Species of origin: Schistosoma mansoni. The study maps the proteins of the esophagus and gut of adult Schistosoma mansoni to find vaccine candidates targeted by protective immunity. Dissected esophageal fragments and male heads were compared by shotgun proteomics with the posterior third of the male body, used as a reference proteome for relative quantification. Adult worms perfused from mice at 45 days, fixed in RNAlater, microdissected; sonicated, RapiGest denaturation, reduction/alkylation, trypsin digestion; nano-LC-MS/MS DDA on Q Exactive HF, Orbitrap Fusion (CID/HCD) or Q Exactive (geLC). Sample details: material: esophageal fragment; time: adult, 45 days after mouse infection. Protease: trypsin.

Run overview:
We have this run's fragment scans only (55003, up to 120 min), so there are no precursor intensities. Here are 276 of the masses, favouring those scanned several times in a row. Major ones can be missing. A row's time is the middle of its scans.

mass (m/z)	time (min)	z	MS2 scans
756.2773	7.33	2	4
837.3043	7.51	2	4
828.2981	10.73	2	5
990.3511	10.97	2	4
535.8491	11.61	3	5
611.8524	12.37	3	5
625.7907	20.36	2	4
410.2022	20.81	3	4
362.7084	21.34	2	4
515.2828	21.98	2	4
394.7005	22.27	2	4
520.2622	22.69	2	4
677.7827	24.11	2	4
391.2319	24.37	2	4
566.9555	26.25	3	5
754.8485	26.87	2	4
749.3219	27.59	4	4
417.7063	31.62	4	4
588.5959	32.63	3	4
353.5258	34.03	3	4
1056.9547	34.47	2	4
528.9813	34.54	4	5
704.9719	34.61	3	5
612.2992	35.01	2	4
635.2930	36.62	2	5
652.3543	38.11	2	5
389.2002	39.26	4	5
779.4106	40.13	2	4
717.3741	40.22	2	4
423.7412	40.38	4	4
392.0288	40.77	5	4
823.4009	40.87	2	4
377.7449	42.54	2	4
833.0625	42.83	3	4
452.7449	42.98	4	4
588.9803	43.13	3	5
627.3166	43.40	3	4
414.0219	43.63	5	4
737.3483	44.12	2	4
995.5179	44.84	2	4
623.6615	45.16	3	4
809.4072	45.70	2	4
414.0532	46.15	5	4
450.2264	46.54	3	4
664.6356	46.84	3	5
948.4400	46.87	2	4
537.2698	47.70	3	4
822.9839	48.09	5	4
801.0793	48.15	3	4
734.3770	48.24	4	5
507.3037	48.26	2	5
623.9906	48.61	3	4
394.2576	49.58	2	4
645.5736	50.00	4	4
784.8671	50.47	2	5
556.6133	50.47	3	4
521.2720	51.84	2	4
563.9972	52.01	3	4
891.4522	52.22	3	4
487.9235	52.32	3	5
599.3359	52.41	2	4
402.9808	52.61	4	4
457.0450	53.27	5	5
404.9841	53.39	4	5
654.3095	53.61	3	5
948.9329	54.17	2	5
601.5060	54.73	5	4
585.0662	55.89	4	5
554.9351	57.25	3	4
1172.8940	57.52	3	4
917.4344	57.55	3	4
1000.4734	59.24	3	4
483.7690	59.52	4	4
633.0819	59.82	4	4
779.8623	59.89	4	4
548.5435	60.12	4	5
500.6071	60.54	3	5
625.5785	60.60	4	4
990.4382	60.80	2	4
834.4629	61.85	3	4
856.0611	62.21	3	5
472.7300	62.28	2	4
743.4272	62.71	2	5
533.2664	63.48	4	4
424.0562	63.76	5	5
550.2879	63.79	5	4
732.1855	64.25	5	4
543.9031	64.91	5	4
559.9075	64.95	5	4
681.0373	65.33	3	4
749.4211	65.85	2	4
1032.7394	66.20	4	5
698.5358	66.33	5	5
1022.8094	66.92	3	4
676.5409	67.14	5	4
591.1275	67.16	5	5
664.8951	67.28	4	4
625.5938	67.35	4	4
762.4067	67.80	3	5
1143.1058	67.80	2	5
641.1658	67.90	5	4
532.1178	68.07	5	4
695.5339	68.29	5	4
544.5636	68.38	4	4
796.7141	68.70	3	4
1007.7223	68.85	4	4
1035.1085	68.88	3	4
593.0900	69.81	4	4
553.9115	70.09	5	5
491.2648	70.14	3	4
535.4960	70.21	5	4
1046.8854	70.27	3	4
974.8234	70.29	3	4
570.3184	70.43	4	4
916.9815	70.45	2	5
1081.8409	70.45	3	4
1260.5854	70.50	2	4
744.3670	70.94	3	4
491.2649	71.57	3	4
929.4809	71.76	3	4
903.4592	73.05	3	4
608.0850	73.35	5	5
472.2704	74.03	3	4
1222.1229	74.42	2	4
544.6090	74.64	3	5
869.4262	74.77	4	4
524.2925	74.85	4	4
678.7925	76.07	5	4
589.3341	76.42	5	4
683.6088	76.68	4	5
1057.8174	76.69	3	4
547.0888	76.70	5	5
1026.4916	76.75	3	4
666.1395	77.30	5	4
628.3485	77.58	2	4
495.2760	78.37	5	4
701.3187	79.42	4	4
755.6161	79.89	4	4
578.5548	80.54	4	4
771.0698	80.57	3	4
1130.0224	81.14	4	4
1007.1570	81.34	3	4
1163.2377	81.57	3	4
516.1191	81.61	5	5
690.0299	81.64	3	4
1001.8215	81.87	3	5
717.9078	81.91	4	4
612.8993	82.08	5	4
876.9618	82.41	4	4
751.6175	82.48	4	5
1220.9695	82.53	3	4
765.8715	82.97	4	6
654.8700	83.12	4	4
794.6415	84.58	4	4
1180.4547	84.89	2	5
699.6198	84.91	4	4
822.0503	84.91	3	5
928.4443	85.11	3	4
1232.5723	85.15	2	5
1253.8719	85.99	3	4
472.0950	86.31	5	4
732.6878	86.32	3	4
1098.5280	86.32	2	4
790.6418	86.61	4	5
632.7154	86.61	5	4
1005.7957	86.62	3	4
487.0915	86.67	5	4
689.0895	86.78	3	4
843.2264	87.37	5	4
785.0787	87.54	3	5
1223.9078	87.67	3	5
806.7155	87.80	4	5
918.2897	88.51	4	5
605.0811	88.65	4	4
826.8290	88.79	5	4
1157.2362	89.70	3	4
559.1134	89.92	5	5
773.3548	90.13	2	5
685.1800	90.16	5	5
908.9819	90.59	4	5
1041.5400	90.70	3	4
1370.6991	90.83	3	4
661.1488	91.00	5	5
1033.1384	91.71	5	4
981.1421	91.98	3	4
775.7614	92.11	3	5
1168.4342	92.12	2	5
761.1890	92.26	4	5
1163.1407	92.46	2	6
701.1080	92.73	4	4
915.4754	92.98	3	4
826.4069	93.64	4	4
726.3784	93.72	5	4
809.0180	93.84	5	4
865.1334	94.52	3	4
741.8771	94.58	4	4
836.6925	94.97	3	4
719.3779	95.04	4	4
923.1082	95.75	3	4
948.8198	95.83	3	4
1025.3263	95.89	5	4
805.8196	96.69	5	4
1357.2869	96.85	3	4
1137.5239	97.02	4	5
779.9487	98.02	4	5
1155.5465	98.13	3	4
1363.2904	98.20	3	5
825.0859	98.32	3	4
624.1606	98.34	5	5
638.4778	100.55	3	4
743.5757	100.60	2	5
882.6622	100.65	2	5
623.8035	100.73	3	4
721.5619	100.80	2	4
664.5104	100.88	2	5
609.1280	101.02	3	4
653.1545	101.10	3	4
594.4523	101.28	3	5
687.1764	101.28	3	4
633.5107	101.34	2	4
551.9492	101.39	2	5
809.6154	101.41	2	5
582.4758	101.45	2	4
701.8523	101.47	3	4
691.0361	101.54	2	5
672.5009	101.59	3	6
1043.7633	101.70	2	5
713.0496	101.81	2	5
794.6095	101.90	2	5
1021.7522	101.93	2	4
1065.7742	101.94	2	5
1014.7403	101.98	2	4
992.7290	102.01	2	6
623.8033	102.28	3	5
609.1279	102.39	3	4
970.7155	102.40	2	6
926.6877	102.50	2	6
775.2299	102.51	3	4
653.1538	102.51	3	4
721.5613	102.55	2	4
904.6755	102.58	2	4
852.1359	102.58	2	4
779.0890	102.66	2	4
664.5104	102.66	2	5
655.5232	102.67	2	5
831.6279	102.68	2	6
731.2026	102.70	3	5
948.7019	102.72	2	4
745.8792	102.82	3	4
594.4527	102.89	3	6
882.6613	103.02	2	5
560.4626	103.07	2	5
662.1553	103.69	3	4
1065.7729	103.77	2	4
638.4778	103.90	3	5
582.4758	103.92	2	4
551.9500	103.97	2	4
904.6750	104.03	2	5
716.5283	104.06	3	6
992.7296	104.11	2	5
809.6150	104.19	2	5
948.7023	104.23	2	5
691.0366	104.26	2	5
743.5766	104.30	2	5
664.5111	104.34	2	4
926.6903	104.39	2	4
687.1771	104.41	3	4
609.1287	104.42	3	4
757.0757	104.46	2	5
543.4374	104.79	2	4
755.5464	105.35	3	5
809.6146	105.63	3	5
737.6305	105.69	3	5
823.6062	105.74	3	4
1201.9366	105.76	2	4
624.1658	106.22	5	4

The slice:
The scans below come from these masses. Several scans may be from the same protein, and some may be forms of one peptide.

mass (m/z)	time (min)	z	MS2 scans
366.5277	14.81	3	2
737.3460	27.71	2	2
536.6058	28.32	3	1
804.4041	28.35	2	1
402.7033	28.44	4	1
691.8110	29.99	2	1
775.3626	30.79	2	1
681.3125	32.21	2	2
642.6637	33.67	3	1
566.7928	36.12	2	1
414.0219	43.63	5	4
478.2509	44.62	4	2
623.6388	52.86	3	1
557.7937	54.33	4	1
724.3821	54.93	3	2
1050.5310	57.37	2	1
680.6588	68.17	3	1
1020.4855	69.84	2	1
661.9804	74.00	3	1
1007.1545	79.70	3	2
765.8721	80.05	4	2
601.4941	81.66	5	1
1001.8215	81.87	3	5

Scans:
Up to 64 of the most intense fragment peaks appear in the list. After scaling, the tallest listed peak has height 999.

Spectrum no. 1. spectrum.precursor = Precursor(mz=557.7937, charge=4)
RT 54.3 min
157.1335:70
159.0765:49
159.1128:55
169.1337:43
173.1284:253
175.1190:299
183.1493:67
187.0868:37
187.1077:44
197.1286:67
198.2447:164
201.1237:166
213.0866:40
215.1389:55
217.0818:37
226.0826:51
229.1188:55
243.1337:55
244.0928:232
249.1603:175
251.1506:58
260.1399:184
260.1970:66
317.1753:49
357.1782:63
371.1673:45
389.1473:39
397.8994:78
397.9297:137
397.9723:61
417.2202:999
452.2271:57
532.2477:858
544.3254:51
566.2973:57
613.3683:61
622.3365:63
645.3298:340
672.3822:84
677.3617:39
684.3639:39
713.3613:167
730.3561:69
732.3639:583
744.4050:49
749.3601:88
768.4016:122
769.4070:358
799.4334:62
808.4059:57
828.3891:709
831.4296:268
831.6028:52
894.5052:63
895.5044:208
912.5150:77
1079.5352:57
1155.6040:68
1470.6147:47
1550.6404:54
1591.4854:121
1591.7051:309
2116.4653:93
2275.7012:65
Ranked matches:
#1 [Carbamidomethyl]-KKLEQDINELEVSLDGANR | 50%
#2 KK[Carbamidomethyl]LEQDINELEVSLDGANR | 10%
#3 K[Carbamidomethyl]KLEQDINELEVSLDGANR | 5%
The peaks do not settle the modification site.
Source protein: Paramyosin (A0A3Q0KIP4), if the peptide is right
Fragment assignments, assuming the first:
175.1190 → y1+ +R
417.2202 → y4+ +GAN
532.2477 → y5+ +D
645.3298 → y6+ +L
732.3639 → y7+ +S
831.4296 → y8+ +V
799.4334 → b6+
912.5150 → b7+ +I
1155.6040 → b9+ +NE
894.5052 → b7-H2O+
159.1128 → int(VS-CO)
173.1284 → int(SL-CO)
187.1077 → int(VS)
201.1237 → int(SL)
215.1389 → int(LE-CO)
229.1188 → int(DI)
243.1337 → int(LE)
244.0928 → int(QD)
357.1782 → int(QDI)

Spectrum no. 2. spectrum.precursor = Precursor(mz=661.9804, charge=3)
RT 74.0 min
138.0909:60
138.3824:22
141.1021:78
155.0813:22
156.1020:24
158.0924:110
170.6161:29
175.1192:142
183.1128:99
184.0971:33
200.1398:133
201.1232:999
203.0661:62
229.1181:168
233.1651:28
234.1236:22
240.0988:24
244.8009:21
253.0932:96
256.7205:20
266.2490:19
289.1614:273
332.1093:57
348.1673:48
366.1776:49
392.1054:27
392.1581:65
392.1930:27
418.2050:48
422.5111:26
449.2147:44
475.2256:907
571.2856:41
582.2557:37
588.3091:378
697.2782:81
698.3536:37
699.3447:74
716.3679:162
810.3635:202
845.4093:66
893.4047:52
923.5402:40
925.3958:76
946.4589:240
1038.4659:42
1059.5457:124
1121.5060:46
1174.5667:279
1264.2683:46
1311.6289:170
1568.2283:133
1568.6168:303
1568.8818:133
Ranked matches:
#1 N[Deamidated]LSDEIHDLTEQLGEGGR | 98%
Source protein: Paramyosin (A0A3Q0KIP4)
Fragment assignments:
175.1192 → y1+ +R
289.1614 → y3+ +GG
418.2050 → y4+ +E
475.2256 → y5+ +G
588.3091 → y6+ +L
716.3679 → y7+ +Q
845.4093 → y8+ +E
946.4589 → y9+ +T
1059.5457 → y10+ +L
1174.5667 → y11+ +D
1311.6289 → y12+ +H
229.1181 → b2+ +N[Deamidated]L
810.3635 → b7+
925.3958 → b8+ +D
1038.4659 → b9+ +L
158.0924 → y1-NH3+
571.2856 → y6-NH3+
698.3536 → y7-H2O+
699.3447 → y7-NH3+
1121.5060 → b10-H2O+
201.1232 → a2+
203.0661 → int(SD)
253.0932 → int(HD)
332.1093 → int(SDE)
366.1776 → int(IHD)

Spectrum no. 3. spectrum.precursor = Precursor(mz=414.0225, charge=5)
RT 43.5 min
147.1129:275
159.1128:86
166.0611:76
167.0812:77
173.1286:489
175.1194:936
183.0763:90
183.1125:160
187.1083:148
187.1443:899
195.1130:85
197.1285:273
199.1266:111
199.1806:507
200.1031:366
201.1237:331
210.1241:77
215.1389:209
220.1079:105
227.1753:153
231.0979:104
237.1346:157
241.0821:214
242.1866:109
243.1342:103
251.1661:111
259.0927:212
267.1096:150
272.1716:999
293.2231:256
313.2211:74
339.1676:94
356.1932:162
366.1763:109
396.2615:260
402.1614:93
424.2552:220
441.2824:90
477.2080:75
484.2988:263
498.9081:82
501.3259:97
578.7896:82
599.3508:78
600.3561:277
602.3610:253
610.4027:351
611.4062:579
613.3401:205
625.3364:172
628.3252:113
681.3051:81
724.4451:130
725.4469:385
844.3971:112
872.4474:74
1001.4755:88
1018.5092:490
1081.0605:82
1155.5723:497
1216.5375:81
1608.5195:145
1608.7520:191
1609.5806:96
Ranked matches:
#1 LKAQLEEVHEQMEGLRR | 90%
Source protein: Paramyosin (A0A3Q0KIP4)
Fragment assignments:
175.1194 → y1+ +R
501.3259 → y4+ +GLR
251.1661 → y4++
1018.5092 → y8+
1155.5723 → y9+ +H
242.1866 → b2+ +LK
313.2211 → b3+ +A
441.2824 → b4+ +Q
484.2988 → y4-NH3+
613.3401 → y5-NH3+
872.4474 → y7-NH3+
1001.4755 → y8-NH3+
424.2552 → b4-NH3+
366.1763 → int(EVH)

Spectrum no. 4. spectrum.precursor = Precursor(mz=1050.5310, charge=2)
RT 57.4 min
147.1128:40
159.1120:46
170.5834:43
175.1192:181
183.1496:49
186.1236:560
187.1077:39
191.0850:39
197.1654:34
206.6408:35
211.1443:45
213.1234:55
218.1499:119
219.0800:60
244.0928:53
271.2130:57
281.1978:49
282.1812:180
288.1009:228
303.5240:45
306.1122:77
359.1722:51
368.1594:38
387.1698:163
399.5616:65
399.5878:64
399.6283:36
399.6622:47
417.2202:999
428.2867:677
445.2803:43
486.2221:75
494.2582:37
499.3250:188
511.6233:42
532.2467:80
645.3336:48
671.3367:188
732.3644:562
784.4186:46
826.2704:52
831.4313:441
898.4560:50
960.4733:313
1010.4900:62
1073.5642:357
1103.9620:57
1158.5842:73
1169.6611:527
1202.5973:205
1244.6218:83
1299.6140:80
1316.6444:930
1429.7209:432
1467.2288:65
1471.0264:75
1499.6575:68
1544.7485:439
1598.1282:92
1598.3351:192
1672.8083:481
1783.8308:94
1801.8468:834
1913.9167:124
Ranked matches:
#1 [Carbamidomethyl]-KLEQDINELEVSLDGANR | 85%
Source protein: Paramyosin (A0A3Q0KIP4)
Fragment assignments:
175.1192 → y1+ +R
417.2202 → y4+ +GAN
532.2467 → y5+ +D
645.3336 → y6+ +L
732.3644 → y7+ +S
831.4313 → y8+ +V
960.4733 → y9+ +E
1073.5642 → y10+ +L
1202.5973 → y11+ +E
1316.6444 → y12+ +N
1429.7209 → y13+ +I
1544.7485 → y14+ +D
1672.8083 → y15+ +Q
1801.8468 → y16+ +E
186.1236 → b1+ +[Carbamidomethyl]-K
671.3367 → b5+
784.4186 → b6+ +I
898.4560 → b7+ +N
1299.6140 → y12-NH3+
1783.8308 → y16-H2O+
281.1978 → b2-H2O+
282.1812 → b2-NH3+
1010.4900 → b8-NH3+
271.2130 → a2+
159.1120 → int(VS-CO)
187.1077 → int(VS)
244.0928 → int(QD)
486.2221 → int(LEQD)

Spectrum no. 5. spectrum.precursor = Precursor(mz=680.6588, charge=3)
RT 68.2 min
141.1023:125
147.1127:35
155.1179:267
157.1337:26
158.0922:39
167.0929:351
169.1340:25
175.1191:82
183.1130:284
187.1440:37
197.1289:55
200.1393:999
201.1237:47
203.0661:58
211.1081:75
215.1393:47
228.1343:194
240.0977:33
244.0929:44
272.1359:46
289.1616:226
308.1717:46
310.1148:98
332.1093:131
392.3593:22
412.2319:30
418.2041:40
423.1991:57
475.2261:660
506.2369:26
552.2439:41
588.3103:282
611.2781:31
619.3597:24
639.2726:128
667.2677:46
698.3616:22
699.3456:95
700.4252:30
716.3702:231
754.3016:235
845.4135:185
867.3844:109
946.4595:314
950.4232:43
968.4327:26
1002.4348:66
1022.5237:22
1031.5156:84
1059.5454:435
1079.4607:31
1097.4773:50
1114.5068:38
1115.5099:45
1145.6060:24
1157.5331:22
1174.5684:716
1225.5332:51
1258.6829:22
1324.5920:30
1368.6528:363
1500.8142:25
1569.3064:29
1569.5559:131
Relative to scan 2, the neutral mass is about 56.04 Da heavier. Shared peaks include scan 2's y4+, y5+, y6+, y7+, y8+, y9+, y10+ and y11+.
Ranked matches:
#1 NLSDEIH[Carbamidomethyl]DLTEQLGEGGR | 85%
Source protein: Paramyosin (A0A3Q0KIP4)
Fragment assignments:
175.1191 → y1+ +R
289.1616 → y3+ +GG
418.2041 → y4+ +E
475.2261 → y5+ +G
588.3103 → y6+ +L
716.3702 → y7+ +Q
845.4135 → y8+ +E
946.4595 → y9+ +T
1059.5454 → y10+ +L
1174.5684 → y11+ +D
1368.6528 → y12+ +H[Carbamidomethyl]
228.1343 → b2+ +NL
1324.5920 → b11+
158.0922 → y1-NH3+
272.1359 → y3-NH3+
698.3616 → y7-H2O+
699.3456 → y7-NH3+
1157.5331 → y11-NH3+
211.1081 → b2-NH3+
200.1393 → a2+
183.1130 → int(LS-H2O)
187.1440 → int(LT-CO)
197.1289 → int(LT-H2O)
201.1237 → int(LS)
203.0661 → int(SD)
215.1393 → int(LT)
244.0929 → int(GEG)
308.1717 → int(IH[Carbamidomethyl])
310.1148 → int(H[Carbamidomethyl]D)
332.1093 → int(SDE)
423.1991 → int(IH[Carbamidomethyl]D)
552.2439 → int(DEIH[Carbamidomethyl])

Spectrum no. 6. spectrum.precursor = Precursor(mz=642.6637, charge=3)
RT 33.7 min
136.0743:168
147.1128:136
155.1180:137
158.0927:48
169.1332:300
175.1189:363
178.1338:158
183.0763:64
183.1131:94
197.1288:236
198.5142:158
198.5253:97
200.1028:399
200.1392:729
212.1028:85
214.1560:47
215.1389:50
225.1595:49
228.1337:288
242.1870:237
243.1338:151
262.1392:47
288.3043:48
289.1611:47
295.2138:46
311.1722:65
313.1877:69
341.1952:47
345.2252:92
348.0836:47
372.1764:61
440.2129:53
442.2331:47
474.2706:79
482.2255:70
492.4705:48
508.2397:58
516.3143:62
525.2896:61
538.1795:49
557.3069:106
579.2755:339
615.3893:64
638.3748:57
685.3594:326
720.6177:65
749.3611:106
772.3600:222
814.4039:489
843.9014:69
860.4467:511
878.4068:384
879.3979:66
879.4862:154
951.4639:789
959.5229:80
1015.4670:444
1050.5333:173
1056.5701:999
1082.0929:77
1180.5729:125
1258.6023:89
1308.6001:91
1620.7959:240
Against scan 3, the neutral mass is about 140.11 Da lighter. Shared peaks include that scan's b2+ and y1+. Moved by the same mass: that scan's y8+ to 878.4068 (y7+ here), y9+ to 1015.4670 (y8+ here).
Ranked matches:
#1 LKAQLEEVHEQM[Oxidation]EGLR | 90%
Source protein: Paramyosin (A0A3Q0KIP4)
Fragment assignments:
175.1189 → y1+ +R
345.2252 → y3+ +GL
474.2706 → y4+ +E
749.3611 → y6+ +QM[Oxidation]
878.4068 → y7+ +E
1015.4670 → y8+ +H
508.2397 → y8++
242.1870 → b2+ +LK
158.0927 → y1-NH3+
557.3069 → y5-CH4SO+
814.4039 → y7-CH4SO+
951.4639 → y8-CH4SO+
1050.5333 → y9-CH4SO+
225.1595 → b2-NH3+
295.2138 → b3-H2O+
1620.7959 → b14-H2O+

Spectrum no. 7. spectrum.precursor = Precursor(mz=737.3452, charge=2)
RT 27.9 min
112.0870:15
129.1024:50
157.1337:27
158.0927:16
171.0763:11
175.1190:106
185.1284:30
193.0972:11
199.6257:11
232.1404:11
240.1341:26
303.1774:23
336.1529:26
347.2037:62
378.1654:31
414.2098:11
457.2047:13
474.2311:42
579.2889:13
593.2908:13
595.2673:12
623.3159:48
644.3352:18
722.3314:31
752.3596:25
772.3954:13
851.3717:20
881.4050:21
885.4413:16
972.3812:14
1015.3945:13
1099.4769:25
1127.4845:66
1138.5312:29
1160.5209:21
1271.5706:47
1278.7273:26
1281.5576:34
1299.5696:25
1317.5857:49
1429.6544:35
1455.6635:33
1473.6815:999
Ranked matches:
#1 LAEKEEEFEATR with a sodium ion in place of a proton (+21.982 Da) (unlocalised) | 90%
Source protein: Paramyosin (A0A3Q0KIP4)
Fragment assignments:
175.1190 → y1+ +R
347.2037 → y3+ +AT
623.3159 → y5+ +FE
752.3596 → y6+ +E
881.4050 → y7+ +E
1138.5312 → y9+ +KE
185.1284 → b2+ +LA
336.1529 → b3+ +E[Cation:Na]
593.2908 → b5+ +KE
722.3314 → b6+ +E
851.3717 → b7+ +E
1127.4845 → b9+ +FE
1299.5696 → b11+ +AT
158.0927 → y1-NH3+
1281.5576 → b11-H2O+
157.1337 → a2+
1271.5706 → a11+
1473.6815 → precursor+
112.0870 → imm. R-NH3

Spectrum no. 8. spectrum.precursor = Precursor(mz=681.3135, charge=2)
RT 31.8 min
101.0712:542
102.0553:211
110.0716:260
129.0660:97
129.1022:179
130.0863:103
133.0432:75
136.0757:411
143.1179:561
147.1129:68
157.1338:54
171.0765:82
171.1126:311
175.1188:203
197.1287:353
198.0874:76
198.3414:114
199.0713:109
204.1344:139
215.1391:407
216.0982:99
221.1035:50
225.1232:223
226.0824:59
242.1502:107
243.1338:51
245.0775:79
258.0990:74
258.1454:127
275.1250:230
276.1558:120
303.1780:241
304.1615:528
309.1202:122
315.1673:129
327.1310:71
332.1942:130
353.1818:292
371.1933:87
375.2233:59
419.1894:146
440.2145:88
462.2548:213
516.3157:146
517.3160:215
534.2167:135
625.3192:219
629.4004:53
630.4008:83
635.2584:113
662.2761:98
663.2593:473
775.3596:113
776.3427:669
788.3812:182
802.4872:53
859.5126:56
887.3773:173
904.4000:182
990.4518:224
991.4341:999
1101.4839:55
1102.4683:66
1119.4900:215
Ranked matches:
#1 ELQSQLEDDQ[Deamidated]R | 98%
Source protein: Paramyosin (A0A3Q0KIP4)
Fragment assignments:
175.1188 → y1+ +R
304.1615 → y2+ +Q[Deamidated]
419.1894 → y3+ +D
534.2167 → y4+ +D
663.2593 → y5+ +E
776.3427 → y6+ +L
904.4000 → y7+ +Q
991.4341 → y8+ +S
1119.4900 → y9+ +Q
243.1338 → b2+ +EL
371.1933 → b3+ +Q
887.3773 → y7-NH3+
1101.4839 → y9-H2O+
1102.4683 → y9-NH3+
225.1232 → b2-H2O+
353.1818 → b3-H2O+
440.2145 → b4-H2O+
102.0553 → a1+
215.1391 → a2+
198.0874 → int(QS-H2O)
216.0982 → int(QS)
242.1502 → int(LQ)
245.0775 → int(ED)
101.0712 → imm. Q

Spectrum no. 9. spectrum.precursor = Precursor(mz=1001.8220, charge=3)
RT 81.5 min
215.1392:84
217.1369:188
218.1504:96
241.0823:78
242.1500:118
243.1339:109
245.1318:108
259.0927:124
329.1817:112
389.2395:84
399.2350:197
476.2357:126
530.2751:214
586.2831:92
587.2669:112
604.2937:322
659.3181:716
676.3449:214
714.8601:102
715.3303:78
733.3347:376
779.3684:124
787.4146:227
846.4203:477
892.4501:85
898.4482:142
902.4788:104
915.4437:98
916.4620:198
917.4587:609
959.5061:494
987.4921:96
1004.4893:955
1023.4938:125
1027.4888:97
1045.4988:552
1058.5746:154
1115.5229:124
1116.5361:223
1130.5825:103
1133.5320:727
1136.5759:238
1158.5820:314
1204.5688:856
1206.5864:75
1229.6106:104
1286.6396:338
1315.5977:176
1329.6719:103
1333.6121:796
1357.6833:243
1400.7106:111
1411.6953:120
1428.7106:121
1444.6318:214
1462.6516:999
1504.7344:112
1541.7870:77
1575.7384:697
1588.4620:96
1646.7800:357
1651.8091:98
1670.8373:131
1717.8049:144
Ranked matches:
#1 RLEMEKEELQAALEEAESALEQEEAK | 99%
Source protein: Paramyosin (A0A3Q0KIP4)
Fragment assignments:
218.1504 → y2+ +AK
476.2357 → y4+ +EE
604.2937 → y5+ +Q
733.3347 → y6+ +E
846.4203 → y7+ +L
917.4587 → y8+ +A
1004.4893 → y9+ +S
1133.5320 → y10+ +E
1204.5688 → y11+ +A
1333.6121 → y12+ +E
1462.6516 → y13+ +E
1575.7384 → y14+ +L
1646.7800 → y15+ +A
1717.8049 → y16+ +A
399.2350 → b3+ +RLE
530.2751 → b4+ +M
659.3181 → b5+ +E
787.4146 → b6+ +K
916.4620 → b7+ +E
1045.4988 → b8+ +E
1158.5820 → b9+ +L
1286.6396 → b10+ +Q
1357.6833 → b11+ +A
1428.7106 → b12+ +A
714.8601 → b12++
1541.7870 → b13+ +L
1670.8373 → b14+ +E
329.1817 → y3-H2O+
586.2831 → y5-H2O+
587.2669 → y5-NH3+
715.3303 → y6-H2O+
1115.5229 → y10-H2O+
1315.5977 → y12-H2O+
1444.6318 → y13-H2O+
779.3684 → y14-H2O++
898.4482 → b7-H2O+
1027.4888 → b8-H2O+
1411.6953 → b12-NH3+
1130.5825 → a9+
215.1392 → int(LE-CO)
241.0823 → int(EE-H2O)
242.1500 → int(LQ)
243.1339 → int(LE)
259.0927 → int(EE)

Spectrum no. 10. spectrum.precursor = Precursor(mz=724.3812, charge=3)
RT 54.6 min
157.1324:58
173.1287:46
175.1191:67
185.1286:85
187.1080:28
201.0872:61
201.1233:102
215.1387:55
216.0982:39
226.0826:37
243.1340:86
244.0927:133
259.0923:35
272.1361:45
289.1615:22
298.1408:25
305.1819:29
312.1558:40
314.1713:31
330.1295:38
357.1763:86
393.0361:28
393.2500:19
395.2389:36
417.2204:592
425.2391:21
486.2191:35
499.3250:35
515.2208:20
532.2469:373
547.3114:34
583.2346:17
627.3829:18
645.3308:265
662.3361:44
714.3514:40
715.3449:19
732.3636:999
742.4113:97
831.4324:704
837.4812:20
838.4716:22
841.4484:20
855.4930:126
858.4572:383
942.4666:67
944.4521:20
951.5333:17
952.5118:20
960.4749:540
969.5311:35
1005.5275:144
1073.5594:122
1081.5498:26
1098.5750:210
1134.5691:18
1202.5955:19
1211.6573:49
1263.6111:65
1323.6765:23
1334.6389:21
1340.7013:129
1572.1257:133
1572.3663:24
Against scan 4, this peptide measures about 71.07 Da heavier. Shared peaks include scan 4's y4+, y5+, y6+, y7+, y8+, y9+, y10+ and y11+. Moved by the same mass: scan 4's b5+ to 742.4113 (b6+ here), b6+ to 855.4930 (b7+ here), b7+ to 969.5311 (b8+ here).
Ranked matches:
#1 KKLEQDINELEVSLDGANR | 99%
Source protein: Paramyosin (A0A3Q0KIP4)
Fragment assignments:
175.1191 → y1+ +R
289.1615 → y2+ +N
417.2204 → y4+ +GA
532.2469 → y5+ +D
645.3308 → y6+ +L
732.3636 → y7+ +S
831.4324 → y8+ +V
960.4749 → y9+ +E
1073.5594 → y10+ +L
1202.5955 → y11+ +E
499.3250 → b4+
627.3829 → b5+ +Q
742.4113 → b6+ +D
855.4930 → b7+ +I
969.5311 → b8+ +N
1098.5750 → b9+ +E
1211.6573 → b10+ +L
1340.7013 → b11+ +E
272.1361 → y2-NH3+
515.2208 → y5-NH3+
714.3514 → y7-H2O+
942.4666 → y9-H2O+
837.4812 → b7-H2O+
838.4716 → b7-NH3+
951.5333 → b8-H2O+
952.5118 → b8-NH3+
1081.5498 → b9-NH3+
1323.6765 → b11-NH3+
173.1287 → int(SL-CO)
187.1080 → int(VS)
201.1233 → int(SL)
215.1387 → int(LE-CO)
216.0982 → int(QD-CO)
243.1340 → int(LE)
244.0927 → int(QD)
357.1763 → int(QDI)
486.2191 → int(LEQD)
Looks chimeric with: IAEEFPVDLETGK [z=2] - b2+ 185.1286, y3+ 305.1819, b3+ 314.1713, y5+ 547.3114, y6+ 662.3361, y8+ 858.4572, y9+ 1005.5275, y10+ 1134.5691, y11+ 1263.6111, y12+ 1334.6389

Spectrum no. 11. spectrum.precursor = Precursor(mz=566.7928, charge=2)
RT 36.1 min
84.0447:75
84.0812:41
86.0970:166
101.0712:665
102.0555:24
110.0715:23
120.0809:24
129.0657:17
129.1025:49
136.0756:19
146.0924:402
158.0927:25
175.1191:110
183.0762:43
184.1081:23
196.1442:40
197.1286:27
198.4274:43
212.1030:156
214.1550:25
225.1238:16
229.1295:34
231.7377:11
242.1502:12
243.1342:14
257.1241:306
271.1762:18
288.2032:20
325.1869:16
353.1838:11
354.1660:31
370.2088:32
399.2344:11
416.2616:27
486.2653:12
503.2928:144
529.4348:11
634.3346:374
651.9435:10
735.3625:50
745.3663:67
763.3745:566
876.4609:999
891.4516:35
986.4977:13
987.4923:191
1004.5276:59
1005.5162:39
Ranked matches:
#1 [Carbamidomethyl]-AQLEMSQIR | 90%
Source protein: Paramyosin (A0A3Q0KIP4)
Fragment assignments:
175.1191 → y1+ +R
288.2032 → y2+ +I
416.2616 → y3+ +Q
503.2928 → y4+ +S
634.3346 → y5+ +M
763.3745 → y6+ +E
876.4609 → y7+ +L
1004.5276 → y8+ +Q
129.0657 → b1+ +[Carbamidomethyl]-A
257.1241 → b2+ +Q
370.2088 → b3+ +L
158.0927 → y1-NH3+
271.1762 → y2-NH3+
399.2344 → y3-NH3+
486.2653 → y4-NH3+
745.3663 → y6-H2O+
987.4923 → y8-NH3+
353.1838 → b3-NH3+
101.0712 → a1+
229.1295 → a2+
214.1550 → int(QL-CO)
225.1238 → int(LE-H2O)
242.1502 → int(QL)
243.1342 → int(LE)
84.0447 → imm. E-H2O
86.0970 → imm. L/I
102.0555 → imm. E

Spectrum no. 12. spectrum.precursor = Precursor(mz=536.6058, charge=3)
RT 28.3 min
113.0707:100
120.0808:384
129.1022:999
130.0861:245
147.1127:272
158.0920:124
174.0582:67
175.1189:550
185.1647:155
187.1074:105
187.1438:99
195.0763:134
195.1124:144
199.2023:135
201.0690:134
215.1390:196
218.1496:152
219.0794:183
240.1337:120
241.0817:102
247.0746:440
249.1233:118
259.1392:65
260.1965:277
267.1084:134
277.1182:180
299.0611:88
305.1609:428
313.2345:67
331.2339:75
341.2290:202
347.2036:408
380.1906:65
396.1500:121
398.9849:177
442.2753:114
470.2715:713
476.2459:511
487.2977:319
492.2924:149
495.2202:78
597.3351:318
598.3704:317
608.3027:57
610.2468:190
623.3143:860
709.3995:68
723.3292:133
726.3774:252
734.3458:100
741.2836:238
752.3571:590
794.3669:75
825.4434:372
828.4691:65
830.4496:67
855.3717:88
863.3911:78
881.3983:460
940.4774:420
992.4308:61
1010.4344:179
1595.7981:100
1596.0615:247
Against scan 7, this peptide measures about 134.12 Da heavier. The peaks in common include that scan's y1+, y3+, y5+, y6+ and y7+. Shifted by that mass: that scan's b3+ to 470.2715 (b4+ here).
Ranked matches:
#1 RLAEKEEEFEATR | 99%
Source protein: Paramyosin (A0A3Q0KIP4)
Fragment assignments:
175.1189 → y1+ +R
347.2036 → y3+ +AT
476.2459 → y4+ +E
623.3143 → y5+ +F
752.3571 → y6+ +E
881.3983 → y7+ +E
1010.4344 → y8+ +E
341.2290 → b3+ +RLA
470.2715 → b4+ +E
598.3704 → b5+ +K
158.0920 → y1-NH3+
259.1392 → y2-NH3+
734.3458 → y6-H2O+
863.3911 → y7-H2O+
992.4308 → y8-H2O+
709.3995 → b6-H2O+
313.2345 → a3+
442.2753 → a4+
120.0808 → imm. F

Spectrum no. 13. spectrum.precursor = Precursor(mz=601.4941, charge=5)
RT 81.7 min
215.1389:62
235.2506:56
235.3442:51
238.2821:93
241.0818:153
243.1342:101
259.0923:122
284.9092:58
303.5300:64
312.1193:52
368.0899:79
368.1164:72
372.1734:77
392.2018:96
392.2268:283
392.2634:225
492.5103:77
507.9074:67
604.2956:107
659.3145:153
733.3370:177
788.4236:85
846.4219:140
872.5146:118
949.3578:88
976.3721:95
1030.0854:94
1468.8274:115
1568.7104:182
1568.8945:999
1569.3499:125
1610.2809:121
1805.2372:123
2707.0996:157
The same neutral mass as scan 9, at another charge and at about the same time. The peaks in common include scan 9's b5+, y5+, y6+ and y7+.
Ranked matches:
#1 RLEMEKEELQAALEEAESALEQEEAK | 60%
Source protein: Paramyosin (A0A3Q0KIP4), if the peptide is right
Fragment assignments:
604.2956 → y5+
733.3370 → y6+ +E
846.4219 → y7+ +L
659.3145 → b5+

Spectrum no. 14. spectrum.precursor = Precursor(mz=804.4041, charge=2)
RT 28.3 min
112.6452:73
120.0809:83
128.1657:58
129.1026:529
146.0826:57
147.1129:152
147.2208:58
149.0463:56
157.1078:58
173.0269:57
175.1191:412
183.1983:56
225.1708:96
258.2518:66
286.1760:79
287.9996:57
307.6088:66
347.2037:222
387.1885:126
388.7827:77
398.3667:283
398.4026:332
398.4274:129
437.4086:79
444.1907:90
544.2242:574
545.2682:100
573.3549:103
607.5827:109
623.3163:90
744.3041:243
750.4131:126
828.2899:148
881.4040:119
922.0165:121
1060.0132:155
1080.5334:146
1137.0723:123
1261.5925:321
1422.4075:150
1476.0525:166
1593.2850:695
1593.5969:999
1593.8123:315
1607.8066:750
Same neutral mass as scan 12, in a different charge state and at about the same time. Shared peaks include scan 12's y1+, y3+, y5+ and y7+.
Ranked matches:
#1 RLAEKEEEFEATR | 90%
Source protein: Paramyosin (A0A3Q0KIP4)
Fragment assignments:
175.1191 → y1+ +R
347.2037 → y3+ +AT
623.3163 → y5+ +FE
881.4040 → y7+ +EE
1261.5925 → b10+
157.1078 → y1-H2O+
1607.8066 → precursor+
120.0809 → imm. F

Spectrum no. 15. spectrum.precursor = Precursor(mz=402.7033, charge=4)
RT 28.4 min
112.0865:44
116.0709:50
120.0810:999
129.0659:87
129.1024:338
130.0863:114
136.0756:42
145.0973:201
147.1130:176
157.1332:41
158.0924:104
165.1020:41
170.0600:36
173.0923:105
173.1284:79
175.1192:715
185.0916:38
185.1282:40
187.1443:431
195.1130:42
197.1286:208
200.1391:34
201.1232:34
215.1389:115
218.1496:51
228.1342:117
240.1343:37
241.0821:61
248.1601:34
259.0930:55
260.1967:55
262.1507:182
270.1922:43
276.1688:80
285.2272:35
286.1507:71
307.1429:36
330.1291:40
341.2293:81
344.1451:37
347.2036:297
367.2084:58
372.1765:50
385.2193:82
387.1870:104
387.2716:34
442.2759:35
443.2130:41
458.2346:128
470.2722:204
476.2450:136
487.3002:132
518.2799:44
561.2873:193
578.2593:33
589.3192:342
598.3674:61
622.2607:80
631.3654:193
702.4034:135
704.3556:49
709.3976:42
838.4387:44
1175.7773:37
Same neutral mass as scan 12, at another charge and at about the same time. Recurring here: that scan's b3+, b4+, b5+, y1+, y3+ and y4+.
Ranked matches:
#1 RLAEKEEEFEATR | 90%
Source protein: Paramyosin (A0A3Q0KIP4)
Fragment assignments:
175.1192 → y1+ +R
276.1688 → y2+ +T
347.2036 → y3+ +A
476.2450 → y4+ +E
270.1922 → b2+ +RL
341.2293 → b3+ +A
470.2722 → b4+ +E
598.3674 → b5+ +K
158.0924 → y1-NH3+
165.1020 → y3-H2O++
458.2346 → y4-H2O+
709.3976 → b6-H2O+
838.4387 → b7-H2O+
442.2759 → a4+
387.1870 → int(EKE)
112.0865 → imm. R-NH3
120.0810 → imm. F

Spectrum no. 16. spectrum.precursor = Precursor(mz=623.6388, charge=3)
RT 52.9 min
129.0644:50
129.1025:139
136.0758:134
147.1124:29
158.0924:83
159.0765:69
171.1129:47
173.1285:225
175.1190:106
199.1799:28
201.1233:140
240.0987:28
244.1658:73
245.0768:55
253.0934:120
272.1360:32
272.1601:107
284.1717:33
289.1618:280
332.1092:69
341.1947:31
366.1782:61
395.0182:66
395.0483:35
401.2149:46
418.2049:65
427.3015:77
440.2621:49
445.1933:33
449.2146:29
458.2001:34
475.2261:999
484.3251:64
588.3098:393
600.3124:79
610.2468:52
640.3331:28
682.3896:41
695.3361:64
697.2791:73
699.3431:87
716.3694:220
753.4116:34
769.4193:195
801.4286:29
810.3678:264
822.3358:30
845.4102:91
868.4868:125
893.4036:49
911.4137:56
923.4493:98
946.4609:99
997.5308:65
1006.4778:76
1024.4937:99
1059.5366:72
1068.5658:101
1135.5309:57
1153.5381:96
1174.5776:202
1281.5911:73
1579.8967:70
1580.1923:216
Compared with scan 5, this peptide measures about 171.06 Da lighter. Recurring here: scan 5's y4+, y5+, y6+, y7+, y8+, y9+, y10+ and y11+. Shifted by that mass: that scan's b11+ to 1153.5381 (b10+ here).
Ranked matches:
#1 LSDEIHDLTEQLGEGGR | 99%
Source protein: Paramyosin (A0A3Q0KIP4)
Fragment assignments:
175.1190 → y1+ +R
289.1618 → y3+ +GG
418.2049 → y4+ +E
475.2261 → y5+ +G
588.3098 → y6+ +L
716.3694 → y7+ +Q
845.4102 → y8+ +E
946.4609 → y9+ +T
1059.5366 → y10+ +L
1174.5776 → y11+ +D
201.1233 → b2+ +LS
445.1933 → b4+ +DE
695.3361 → b6+ +IH
810.3678 → b7+ +D
923.4493 → b8+ +L
1024.4937 → b9+ +T
1153.5381 → b10+ +E
1281.5911 → b11+ +Q
158.0924 → y1-NH3+
272.1360 → y3-NH3+
458.2001 → y5-NH3+
699.3431 → y7-NH3+
1006.4778 → b9-H2O+
1135.5309 → b10-H2O+
173.1285 → a2+
171.1129 → int(LG)
245.0768 → int(DE)
253.0934 → int(HD)
332.1092 → int(SDE)
366.1782 → int(IHD)

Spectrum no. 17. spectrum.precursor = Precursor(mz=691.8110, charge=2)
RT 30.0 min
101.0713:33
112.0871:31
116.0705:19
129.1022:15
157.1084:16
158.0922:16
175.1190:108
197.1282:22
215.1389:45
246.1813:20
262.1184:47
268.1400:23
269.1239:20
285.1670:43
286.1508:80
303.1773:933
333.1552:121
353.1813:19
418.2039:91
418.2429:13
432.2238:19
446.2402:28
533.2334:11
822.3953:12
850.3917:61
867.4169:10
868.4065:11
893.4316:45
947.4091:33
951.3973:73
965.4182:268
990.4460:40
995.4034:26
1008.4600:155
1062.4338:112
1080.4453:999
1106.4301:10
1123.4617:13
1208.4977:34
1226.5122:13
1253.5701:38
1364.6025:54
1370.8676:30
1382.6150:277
Ranked matches:
#1 ELQSQLEDDQR with a sodium ion in place of a proton (+21.982 Da); the site is not settled | 90%
Source protein: Paramyosin (A0A3Q0KIP4)
Fragment assignments:
175.1190 → y1+ +R
303.1773 → y2+ +Q
418.2039 → y3+ +D
533.2334 → y4+ +D
990.4460 → y8+
850.3917 → b7+
965.4182 → b8+ +D
1080.4453 → b9+ +D
1208.4977 → b10+ +Q
157.1084 → y1-H2O+
158.0922 → y1-NH3+
285.1670 → y2-H2O+
286.1508 → y2-NH3+
947.4091 → b8-H2O+
1062.4338 → b9-H2O+
822.3953 → a7+
1382.6150 → precursor+
101.0713 → imm. Q
112.0871 → imm. R-NH3

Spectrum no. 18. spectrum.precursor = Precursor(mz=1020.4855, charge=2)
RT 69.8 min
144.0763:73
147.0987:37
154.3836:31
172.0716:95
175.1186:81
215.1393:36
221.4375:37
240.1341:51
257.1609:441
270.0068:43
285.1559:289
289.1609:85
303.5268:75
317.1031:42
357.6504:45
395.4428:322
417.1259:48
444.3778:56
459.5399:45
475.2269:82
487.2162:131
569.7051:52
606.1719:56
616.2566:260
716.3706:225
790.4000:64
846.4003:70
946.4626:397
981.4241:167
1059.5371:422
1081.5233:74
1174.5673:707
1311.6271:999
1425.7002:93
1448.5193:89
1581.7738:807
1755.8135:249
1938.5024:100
The same neutral mass as scan 5, at another charge, but 2 min later. A modification may sit on another residue here, which would move the fragments between the two sites. Shared peaks include scan 5's y1+, y3+, y5+, y7+, y9+, y10+ and y11+.
Ranked matches:
#1 [Carbamidomethyl]-NLSDEIHDLTEQLGEGGR | 90%
Source protein: Paramyosin (A0A3Q0KIP4)
Fragment assignments:
175.1186 → y1+ +R
289.1609 → y3+ +GG
475.2269 → y5+ +GE
716.3706 → y7+ +QL
946.4626 → y9+ +TE
1059.5371 → y10+ +L
1174.5673 → y11+ +D
1311.6271 → y12+ +H
1755.8135 → y16+
172.0716 → b1+ +[Carbamidomethyl]-N
285.1559 → b2+ +L
487.2162 → b4+ +SD
616.2566 → b5+ +E
981.4241 → b8+ +IHD
144.0763 → a1+
257.1609 → a2+
215.1393 → int(LT)

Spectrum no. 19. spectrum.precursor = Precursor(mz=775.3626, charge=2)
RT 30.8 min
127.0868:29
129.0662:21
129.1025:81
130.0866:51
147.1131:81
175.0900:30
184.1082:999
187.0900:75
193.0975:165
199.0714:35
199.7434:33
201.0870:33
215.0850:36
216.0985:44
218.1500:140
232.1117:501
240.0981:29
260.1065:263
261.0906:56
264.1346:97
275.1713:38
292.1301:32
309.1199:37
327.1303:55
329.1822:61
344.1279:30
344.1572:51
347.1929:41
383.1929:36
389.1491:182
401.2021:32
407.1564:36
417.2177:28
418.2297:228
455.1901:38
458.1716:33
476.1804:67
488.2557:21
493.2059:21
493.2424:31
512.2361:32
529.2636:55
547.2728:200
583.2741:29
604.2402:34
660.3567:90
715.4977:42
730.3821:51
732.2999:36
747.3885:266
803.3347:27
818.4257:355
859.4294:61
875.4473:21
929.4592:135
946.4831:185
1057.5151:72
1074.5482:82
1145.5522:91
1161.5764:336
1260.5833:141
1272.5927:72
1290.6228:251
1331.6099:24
Ranked matches:
#1 [Carbamidomethyl]-AMESQQASLEAEAK | 85%
Source protein: Paramyosin (A0A3Q0KIP4)
Fragment assignments:
147.1131 → y1+ +K
218.1500 → y2+ +A
347.1929 → y3+ +E
418.2297 → y4+ +A
547.2728 → y5+ +E
660.3567 → y6+ +L
747.3885 → y7+ +S
818.4257 → y8+ +A
946.4831 → y9+ +Q
1074.5482 → y10+ +Q
1161.5764 → y11+ +S
1290.6228 → y12+ +E
129.0662 → b1+ +[Carbamidomethyl]-A
260.1065 → b2+ +M
389.1491 → b3+ +E
476.1804 → b4+ +S
604.2402 → b5+ +Q
732.2999 → b6+ +Q
803.3347 → b7+ +A
129.1025 → y1-H2O+
130.0866 → y1-NH3+
329.1822 → y3-H2O+
401.2021 → y4-NH3+
529.2636 → y5-H2O+
929.4592 → y9-NH3+
1057.5151 → y10-NH3+
458.1716 → b4-H2O+
232.1117 → a2+
201.0870 → int(EA)
216.0985 → int(SQ)
261.0906 → int(ME)
344.1572 → int(SQQ)

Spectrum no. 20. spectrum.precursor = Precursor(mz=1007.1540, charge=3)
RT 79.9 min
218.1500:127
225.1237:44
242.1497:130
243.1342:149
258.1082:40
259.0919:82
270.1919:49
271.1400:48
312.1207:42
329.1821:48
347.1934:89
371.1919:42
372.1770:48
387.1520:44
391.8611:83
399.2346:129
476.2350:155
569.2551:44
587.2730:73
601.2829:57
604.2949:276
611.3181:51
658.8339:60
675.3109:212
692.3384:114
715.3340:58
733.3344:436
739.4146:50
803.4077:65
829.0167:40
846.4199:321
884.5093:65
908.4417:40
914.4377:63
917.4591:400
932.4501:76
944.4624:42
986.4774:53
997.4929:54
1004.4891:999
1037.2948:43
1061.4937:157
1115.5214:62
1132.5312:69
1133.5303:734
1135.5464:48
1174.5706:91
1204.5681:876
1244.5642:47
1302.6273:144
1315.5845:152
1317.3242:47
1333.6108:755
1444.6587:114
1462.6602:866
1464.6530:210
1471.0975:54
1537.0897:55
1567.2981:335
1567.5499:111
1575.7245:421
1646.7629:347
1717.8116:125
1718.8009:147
Relative to scan 9, this peptide measures about 16.00 Da heavier. Shared peaks include scan 9's y9+, y10+, y11+, y12+, y13+, y14+, y15+ and y16+. Shifted by that mass: scan 9's b5+ to 675.3109, b6+ to 803.4077, b7+ to 932.4501, b8+ to 1061.4937, b9+ to 1174.5706.
Ranked matches:
#1 RLEM[Oxidation]EKEELQAALEEAESALEQEEAK | 99%
Source protein: Paramyosin (A0A3Q0KIP4)
Fragment assignments:
218.1500 → y2+ +AK
347.1934 → y3+ +E
476.2350 → y4+ +E
604.2949 → y5+ +Q
733.3344 → y6+ +E
846.4199 → y7+ +L
917.4591 → y8+ +A
1004.4891 → y9+ +S
1133.5303 → y10+ +E
1204.5681 → y11+ +A
1333.6108 → y12+ +E
1462.6602 → y13+ +E
1575.7245 → y14+ +L
1646.7629 → y15+ +A
1717.8116 → y16+ +A
270.1919 → b2+ +RL
399.2346 → b3+ +E
675.3109 → b5+ +M[Oxidation]E
803.4077 → b6+ +K
932.4501 → b7+ +E
1061.4937 → b8+ +E
1174.5706 → b9+ +L
1302.6273 → b10+ +Q
908.4417 → b15++
329.1821 → y3-H2O+
986.4774 → y9-H2O+
1115.5214 → y10-H2O+
611.3181 → b5-CH4SO+
739.4146 → b6-CH4SO+
914.4377 → b7-H2O+
997.4929 → b8-CH4SO+
1135.5464 → b20-NH3++
225.1237 → int(LE-H2O)
242.1497 → int(LQ)
243.1342 → int(LE)
258.1082 → int(EQ)
259.0919 → int(EE)
271.1400 → int(QAA)
371.1919 → int(ELQ)
372.1770 → int(EEL)
387.1520 → int(EQE)
1718.8009 → y16+ M+1

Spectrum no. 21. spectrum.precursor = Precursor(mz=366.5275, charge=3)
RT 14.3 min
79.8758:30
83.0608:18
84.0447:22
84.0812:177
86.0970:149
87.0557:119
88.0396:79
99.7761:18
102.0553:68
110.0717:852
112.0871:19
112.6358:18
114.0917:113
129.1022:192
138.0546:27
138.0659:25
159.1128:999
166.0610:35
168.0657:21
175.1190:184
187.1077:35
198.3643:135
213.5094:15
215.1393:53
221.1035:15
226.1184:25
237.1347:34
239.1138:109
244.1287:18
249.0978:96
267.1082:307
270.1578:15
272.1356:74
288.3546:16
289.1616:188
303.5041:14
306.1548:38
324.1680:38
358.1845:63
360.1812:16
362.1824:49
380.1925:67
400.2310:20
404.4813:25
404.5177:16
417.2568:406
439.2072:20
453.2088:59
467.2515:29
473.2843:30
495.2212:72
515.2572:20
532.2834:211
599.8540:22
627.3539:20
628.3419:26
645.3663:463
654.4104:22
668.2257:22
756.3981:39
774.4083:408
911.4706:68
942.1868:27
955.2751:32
Ranked matches:
#1 SVHEIDKNR | 99%
Source protein: Paramyosin (A0A3Q0KIP4)
Fragment assignments:
175.1190 → y1+ +R
289.1616 → y2+ +N
417.2568 → y3+ +K
532.2834 → y4+ +D
645.3663 → y5+ +I
774.4083 → y6+ +E
911.4706 → y7+ +H
187.1077 → b2+ +SV
324.1680 → b3+ +H
453.2088 → b4+ +E
272.1356 → y2-NH3+
400.2310 → y3-NH3+
515.2572 → y4-NH3+
627.3539 → y5-H2O+
628.3419 → y5-NH3+
756.3981 → y6-H2O+
306.1548 → b3-H2O+
159.1128 → a2+
237.1347 → int(VH)
239.1138 → int(HE-CO)
244.1287 → int(DK)
249.0978 → int(HE-H2O)
267.1082 → int(HE)
362.1824 → int(HEI-H2O)
380.1925 → int(HEI)
495.2212 → int(HEID)
84.0447 → imm. E-H2O
84.0812 → imm. K-NH3
86.0970 → imm. L/I
87.0557 → imm. N
88.0396 → imm. D
102.0553 → imm. E
110.0717 → imm. H
112.0871 → imm. R-NH3

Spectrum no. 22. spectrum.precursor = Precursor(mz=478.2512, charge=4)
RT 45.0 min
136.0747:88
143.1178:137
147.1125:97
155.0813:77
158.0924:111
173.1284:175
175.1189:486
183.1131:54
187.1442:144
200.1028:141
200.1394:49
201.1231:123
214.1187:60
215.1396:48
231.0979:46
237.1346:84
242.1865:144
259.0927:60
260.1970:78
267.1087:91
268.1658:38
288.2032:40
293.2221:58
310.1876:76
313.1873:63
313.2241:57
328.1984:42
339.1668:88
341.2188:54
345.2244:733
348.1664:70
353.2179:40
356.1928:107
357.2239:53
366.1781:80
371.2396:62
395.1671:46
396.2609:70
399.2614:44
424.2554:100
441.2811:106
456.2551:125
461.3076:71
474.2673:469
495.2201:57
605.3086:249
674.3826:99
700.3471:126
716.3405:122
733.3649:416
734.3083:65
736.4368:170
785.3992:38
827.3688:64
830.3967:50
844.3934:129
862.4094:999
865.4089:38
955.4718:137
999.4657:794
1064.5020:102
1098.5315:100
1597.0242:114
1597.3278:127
Compared with scan 6, this peptide measures about 15.99 Da lighter. Shared peaks include scan 6's b2+, y1+, y3+ and y4+. Shifted by that mass: scan 6's y6+ to 733.3649, y7+ to 862.4094, y8+ to 999.4657.
Ranked matches:
#1 LKAQLEEVHEQMEGLR | 99%
Source protein: Paramyosin (A0A3Q0KIP4)
Fragment assignments:
175.1189 → y1+ +R
288.2032 → y2+ +L
345.2244 → y3+ +G
474.2673 → y4+ +E
605.3086 → y5+ +M
733.3649 → y6+ +Q
862.4094 → y7+ +E
999.4657 → y8+ +H
1098.5315 → y9+ +V
242.1865 → b2+ +LK
313.2241 → b3+ +A
441.2811 → b4+ +Q
158.0924 → y1-NH3+
328.1984 → y3-NH3+
456.2551 → y4-H2O+
716.3405 → y6-NH3+
844.3934 → y7-H2O+
424.2554 → b4-NH3+
200.1028 → int(AQ)
200.1394 → int(KA)
231.0979 → int(EE-CO)
237.1346 → int(VH)
259.0927 → int(EE)
267.1087 → int(HE)
313.1873 → int(AQL)
348.1664 → int(EVH-H2O)
366.1781 → int(EVH)
395.1671 → int(HEQ)
495.2201 → int(EEVH)

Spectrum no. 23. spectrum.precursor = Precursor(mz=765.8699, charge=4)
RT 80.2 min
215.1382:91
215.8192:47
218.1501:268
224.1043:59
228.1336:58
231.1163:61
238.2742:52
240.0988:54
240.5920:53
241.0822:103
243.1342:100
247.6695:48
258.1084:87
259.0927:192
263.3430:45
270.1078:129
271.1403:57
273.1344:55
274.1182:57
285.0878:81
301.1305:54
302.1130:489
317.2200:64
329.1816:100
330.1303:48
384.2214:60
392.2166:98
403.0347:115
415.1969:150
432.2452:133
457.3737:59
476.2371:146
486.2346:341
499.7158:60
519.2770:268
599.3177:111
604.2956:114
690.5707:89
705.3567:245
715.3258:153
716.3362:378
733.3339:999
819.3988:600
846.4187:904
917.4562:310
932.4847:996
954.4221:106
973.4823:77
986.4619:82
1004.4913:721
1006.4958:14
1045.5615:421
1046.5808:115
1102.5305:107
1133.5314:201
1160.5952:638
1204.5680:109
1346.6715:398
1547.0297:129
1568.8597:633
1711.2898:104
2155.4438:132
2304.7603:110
Ranked matches:
#1 [Carbamidomethyl]-RLEMEKEELQAALEEAESALEQEEAK | 35%
Source protein: Paramyosin (A0A3Q0KIP4), if the peptide is right
Fragment assignments:
218.1501 → y2+ +AK
476.2371 → y4+ +EE
604.2956 → y5+ +Q
733.3339 → y6+ +E
846.4187 → y7+ +L
917.4562 → y8+ +A
1004.4913 → y9+ +S
1133.5314 → y10+ +E
1204.5680 → y11+ +A
716.3362 → b5+
973.4823 → b7+ +KE
1102.5305 → b8+ +E
329.1816 → y3-H2O+
715.3258 → y6-H2O+
415.1969 → y7-NH3++
271.1403 → int(QAA)
330.1303 → int(EEA)
384.2214 → int(LQAA)

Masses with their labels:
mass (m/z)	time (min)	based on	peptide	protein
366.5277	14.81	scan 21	SVHEIDKNR	Paramyosin (A0A3Q0KIP4)
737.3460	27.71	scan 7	LAEKEEEFEATR plus a sodium ion in place of a proton (+21.982 Da), site not determined	Paramyosin (A0A3Q0KIP4)
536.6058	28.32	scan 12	RLAEKEEEFEATR	Paramyosin (A0A3Q0KIP4)
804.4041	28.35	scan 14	RLAEKEEEFEATR	Paramyosin (A0A3Q0KIP4)
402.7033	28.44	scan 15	RLAEKEEEFEATR	Paramyosin (A0A3Q0KIP4)
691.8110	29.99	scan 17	ELQSQLEDDQR, carrying a sodium ion in place of a proton (+21.982 Da) at an undetermined site	Paramyosin (A0A3Q0KIP4)
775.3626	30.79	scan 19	[Carbamidomethyl]-AMESQQASLEAEAK	Paramyosin (A0A3Q0KIP4)
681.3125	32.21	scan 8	ELQSQLEDDQ[Deamidated]R	Paramyosin (A0A3Q0KIP4)
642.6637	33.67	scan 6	LKAQLEEVHEQM[Oxidation]EGLR	Paramyosin (A0A3Q0KIP4)
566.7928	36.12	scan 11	[Carbamidomethyl]-AQLEMSQIR	Paramyosin (A0A3Q0KIP4)
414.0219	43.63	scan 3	LKAQLEEVHEQMEGLRR	Paramyosin (A0A3Q0KIP4)
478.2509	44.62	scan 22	LKAQLEEVHEQMEGLR	Paramyosin (A0A3Q0KIP4)
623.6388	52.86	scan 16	LSDEIHDLTEQLGEGGR	Paramyosin (A0A3Q0KIP4)
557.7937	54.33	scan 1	[Carbamidomethyl]-KKLEQDINELEVSLDGANR (only a guess)	Paramyosin (A0A3Q0KIP4), if the peptide is right
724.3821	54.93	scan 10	KKLEQDINELEVSLDGANR	Paramyosin (A0A3Q0KIP4)
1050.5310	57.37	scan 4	[Carbamidomethyl]-KLEQDINELEVSLDGANR	Paramyosin (A0A3Q0KIP4)
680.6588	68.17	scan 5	NLSDEIH[Carbamidomethyl]DLTEQLGEGGR	Paramyosin (A0A3Q0KIP4)
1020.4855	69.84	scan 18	[Carbamidomethyl]-NLSDEIHDLTEQLGEGGR	Paramyosin (A0A3Q0KIP4)
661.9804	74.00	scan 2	N[Deamidated]LSDEIHDLTEQLGEGGR	Paramyosin (A0A3Q0KIP4)
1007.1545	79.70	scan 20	RLEM[Oxidation]EKEELQAALEEAESALEQEEAK	Paramyosin (A0A3Q0KIP4)
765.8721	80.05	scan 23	[Carbamidomethyl]-RLEMEKEELQAALEEAESALEQEEAK (only a guess)	Paramyosin (A0A3Q0KIP4), if the peptide is right
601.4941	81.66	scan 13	RLEMEKEELQAALEEAESALEQEEAK (uncertain)	Paramyosin (A0A3Q0KIP4), if the peptide is right
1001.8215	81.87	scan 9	RLEMEKEELQAALEEAESALEQEEAK	Paramyosin (A0A3Q0KIP4)

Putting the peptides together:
- Scans 2, 3, 4, 5, 6, 7, 8, 9, 10, 11, 12, 14, 15, 16, 17, 18, 19, 20, 21 and 22: 13 peptides of Paramyosin (A0A3Q0KIP4). These scans cover residues 1470-1486, 1490-1516, 1518-1543, 1547-1555, 1561-1573, 1579-1592, 1602-1620 and 1638-1648 of its 1946 residues. Scans 1, 13 and 23 may belong here too.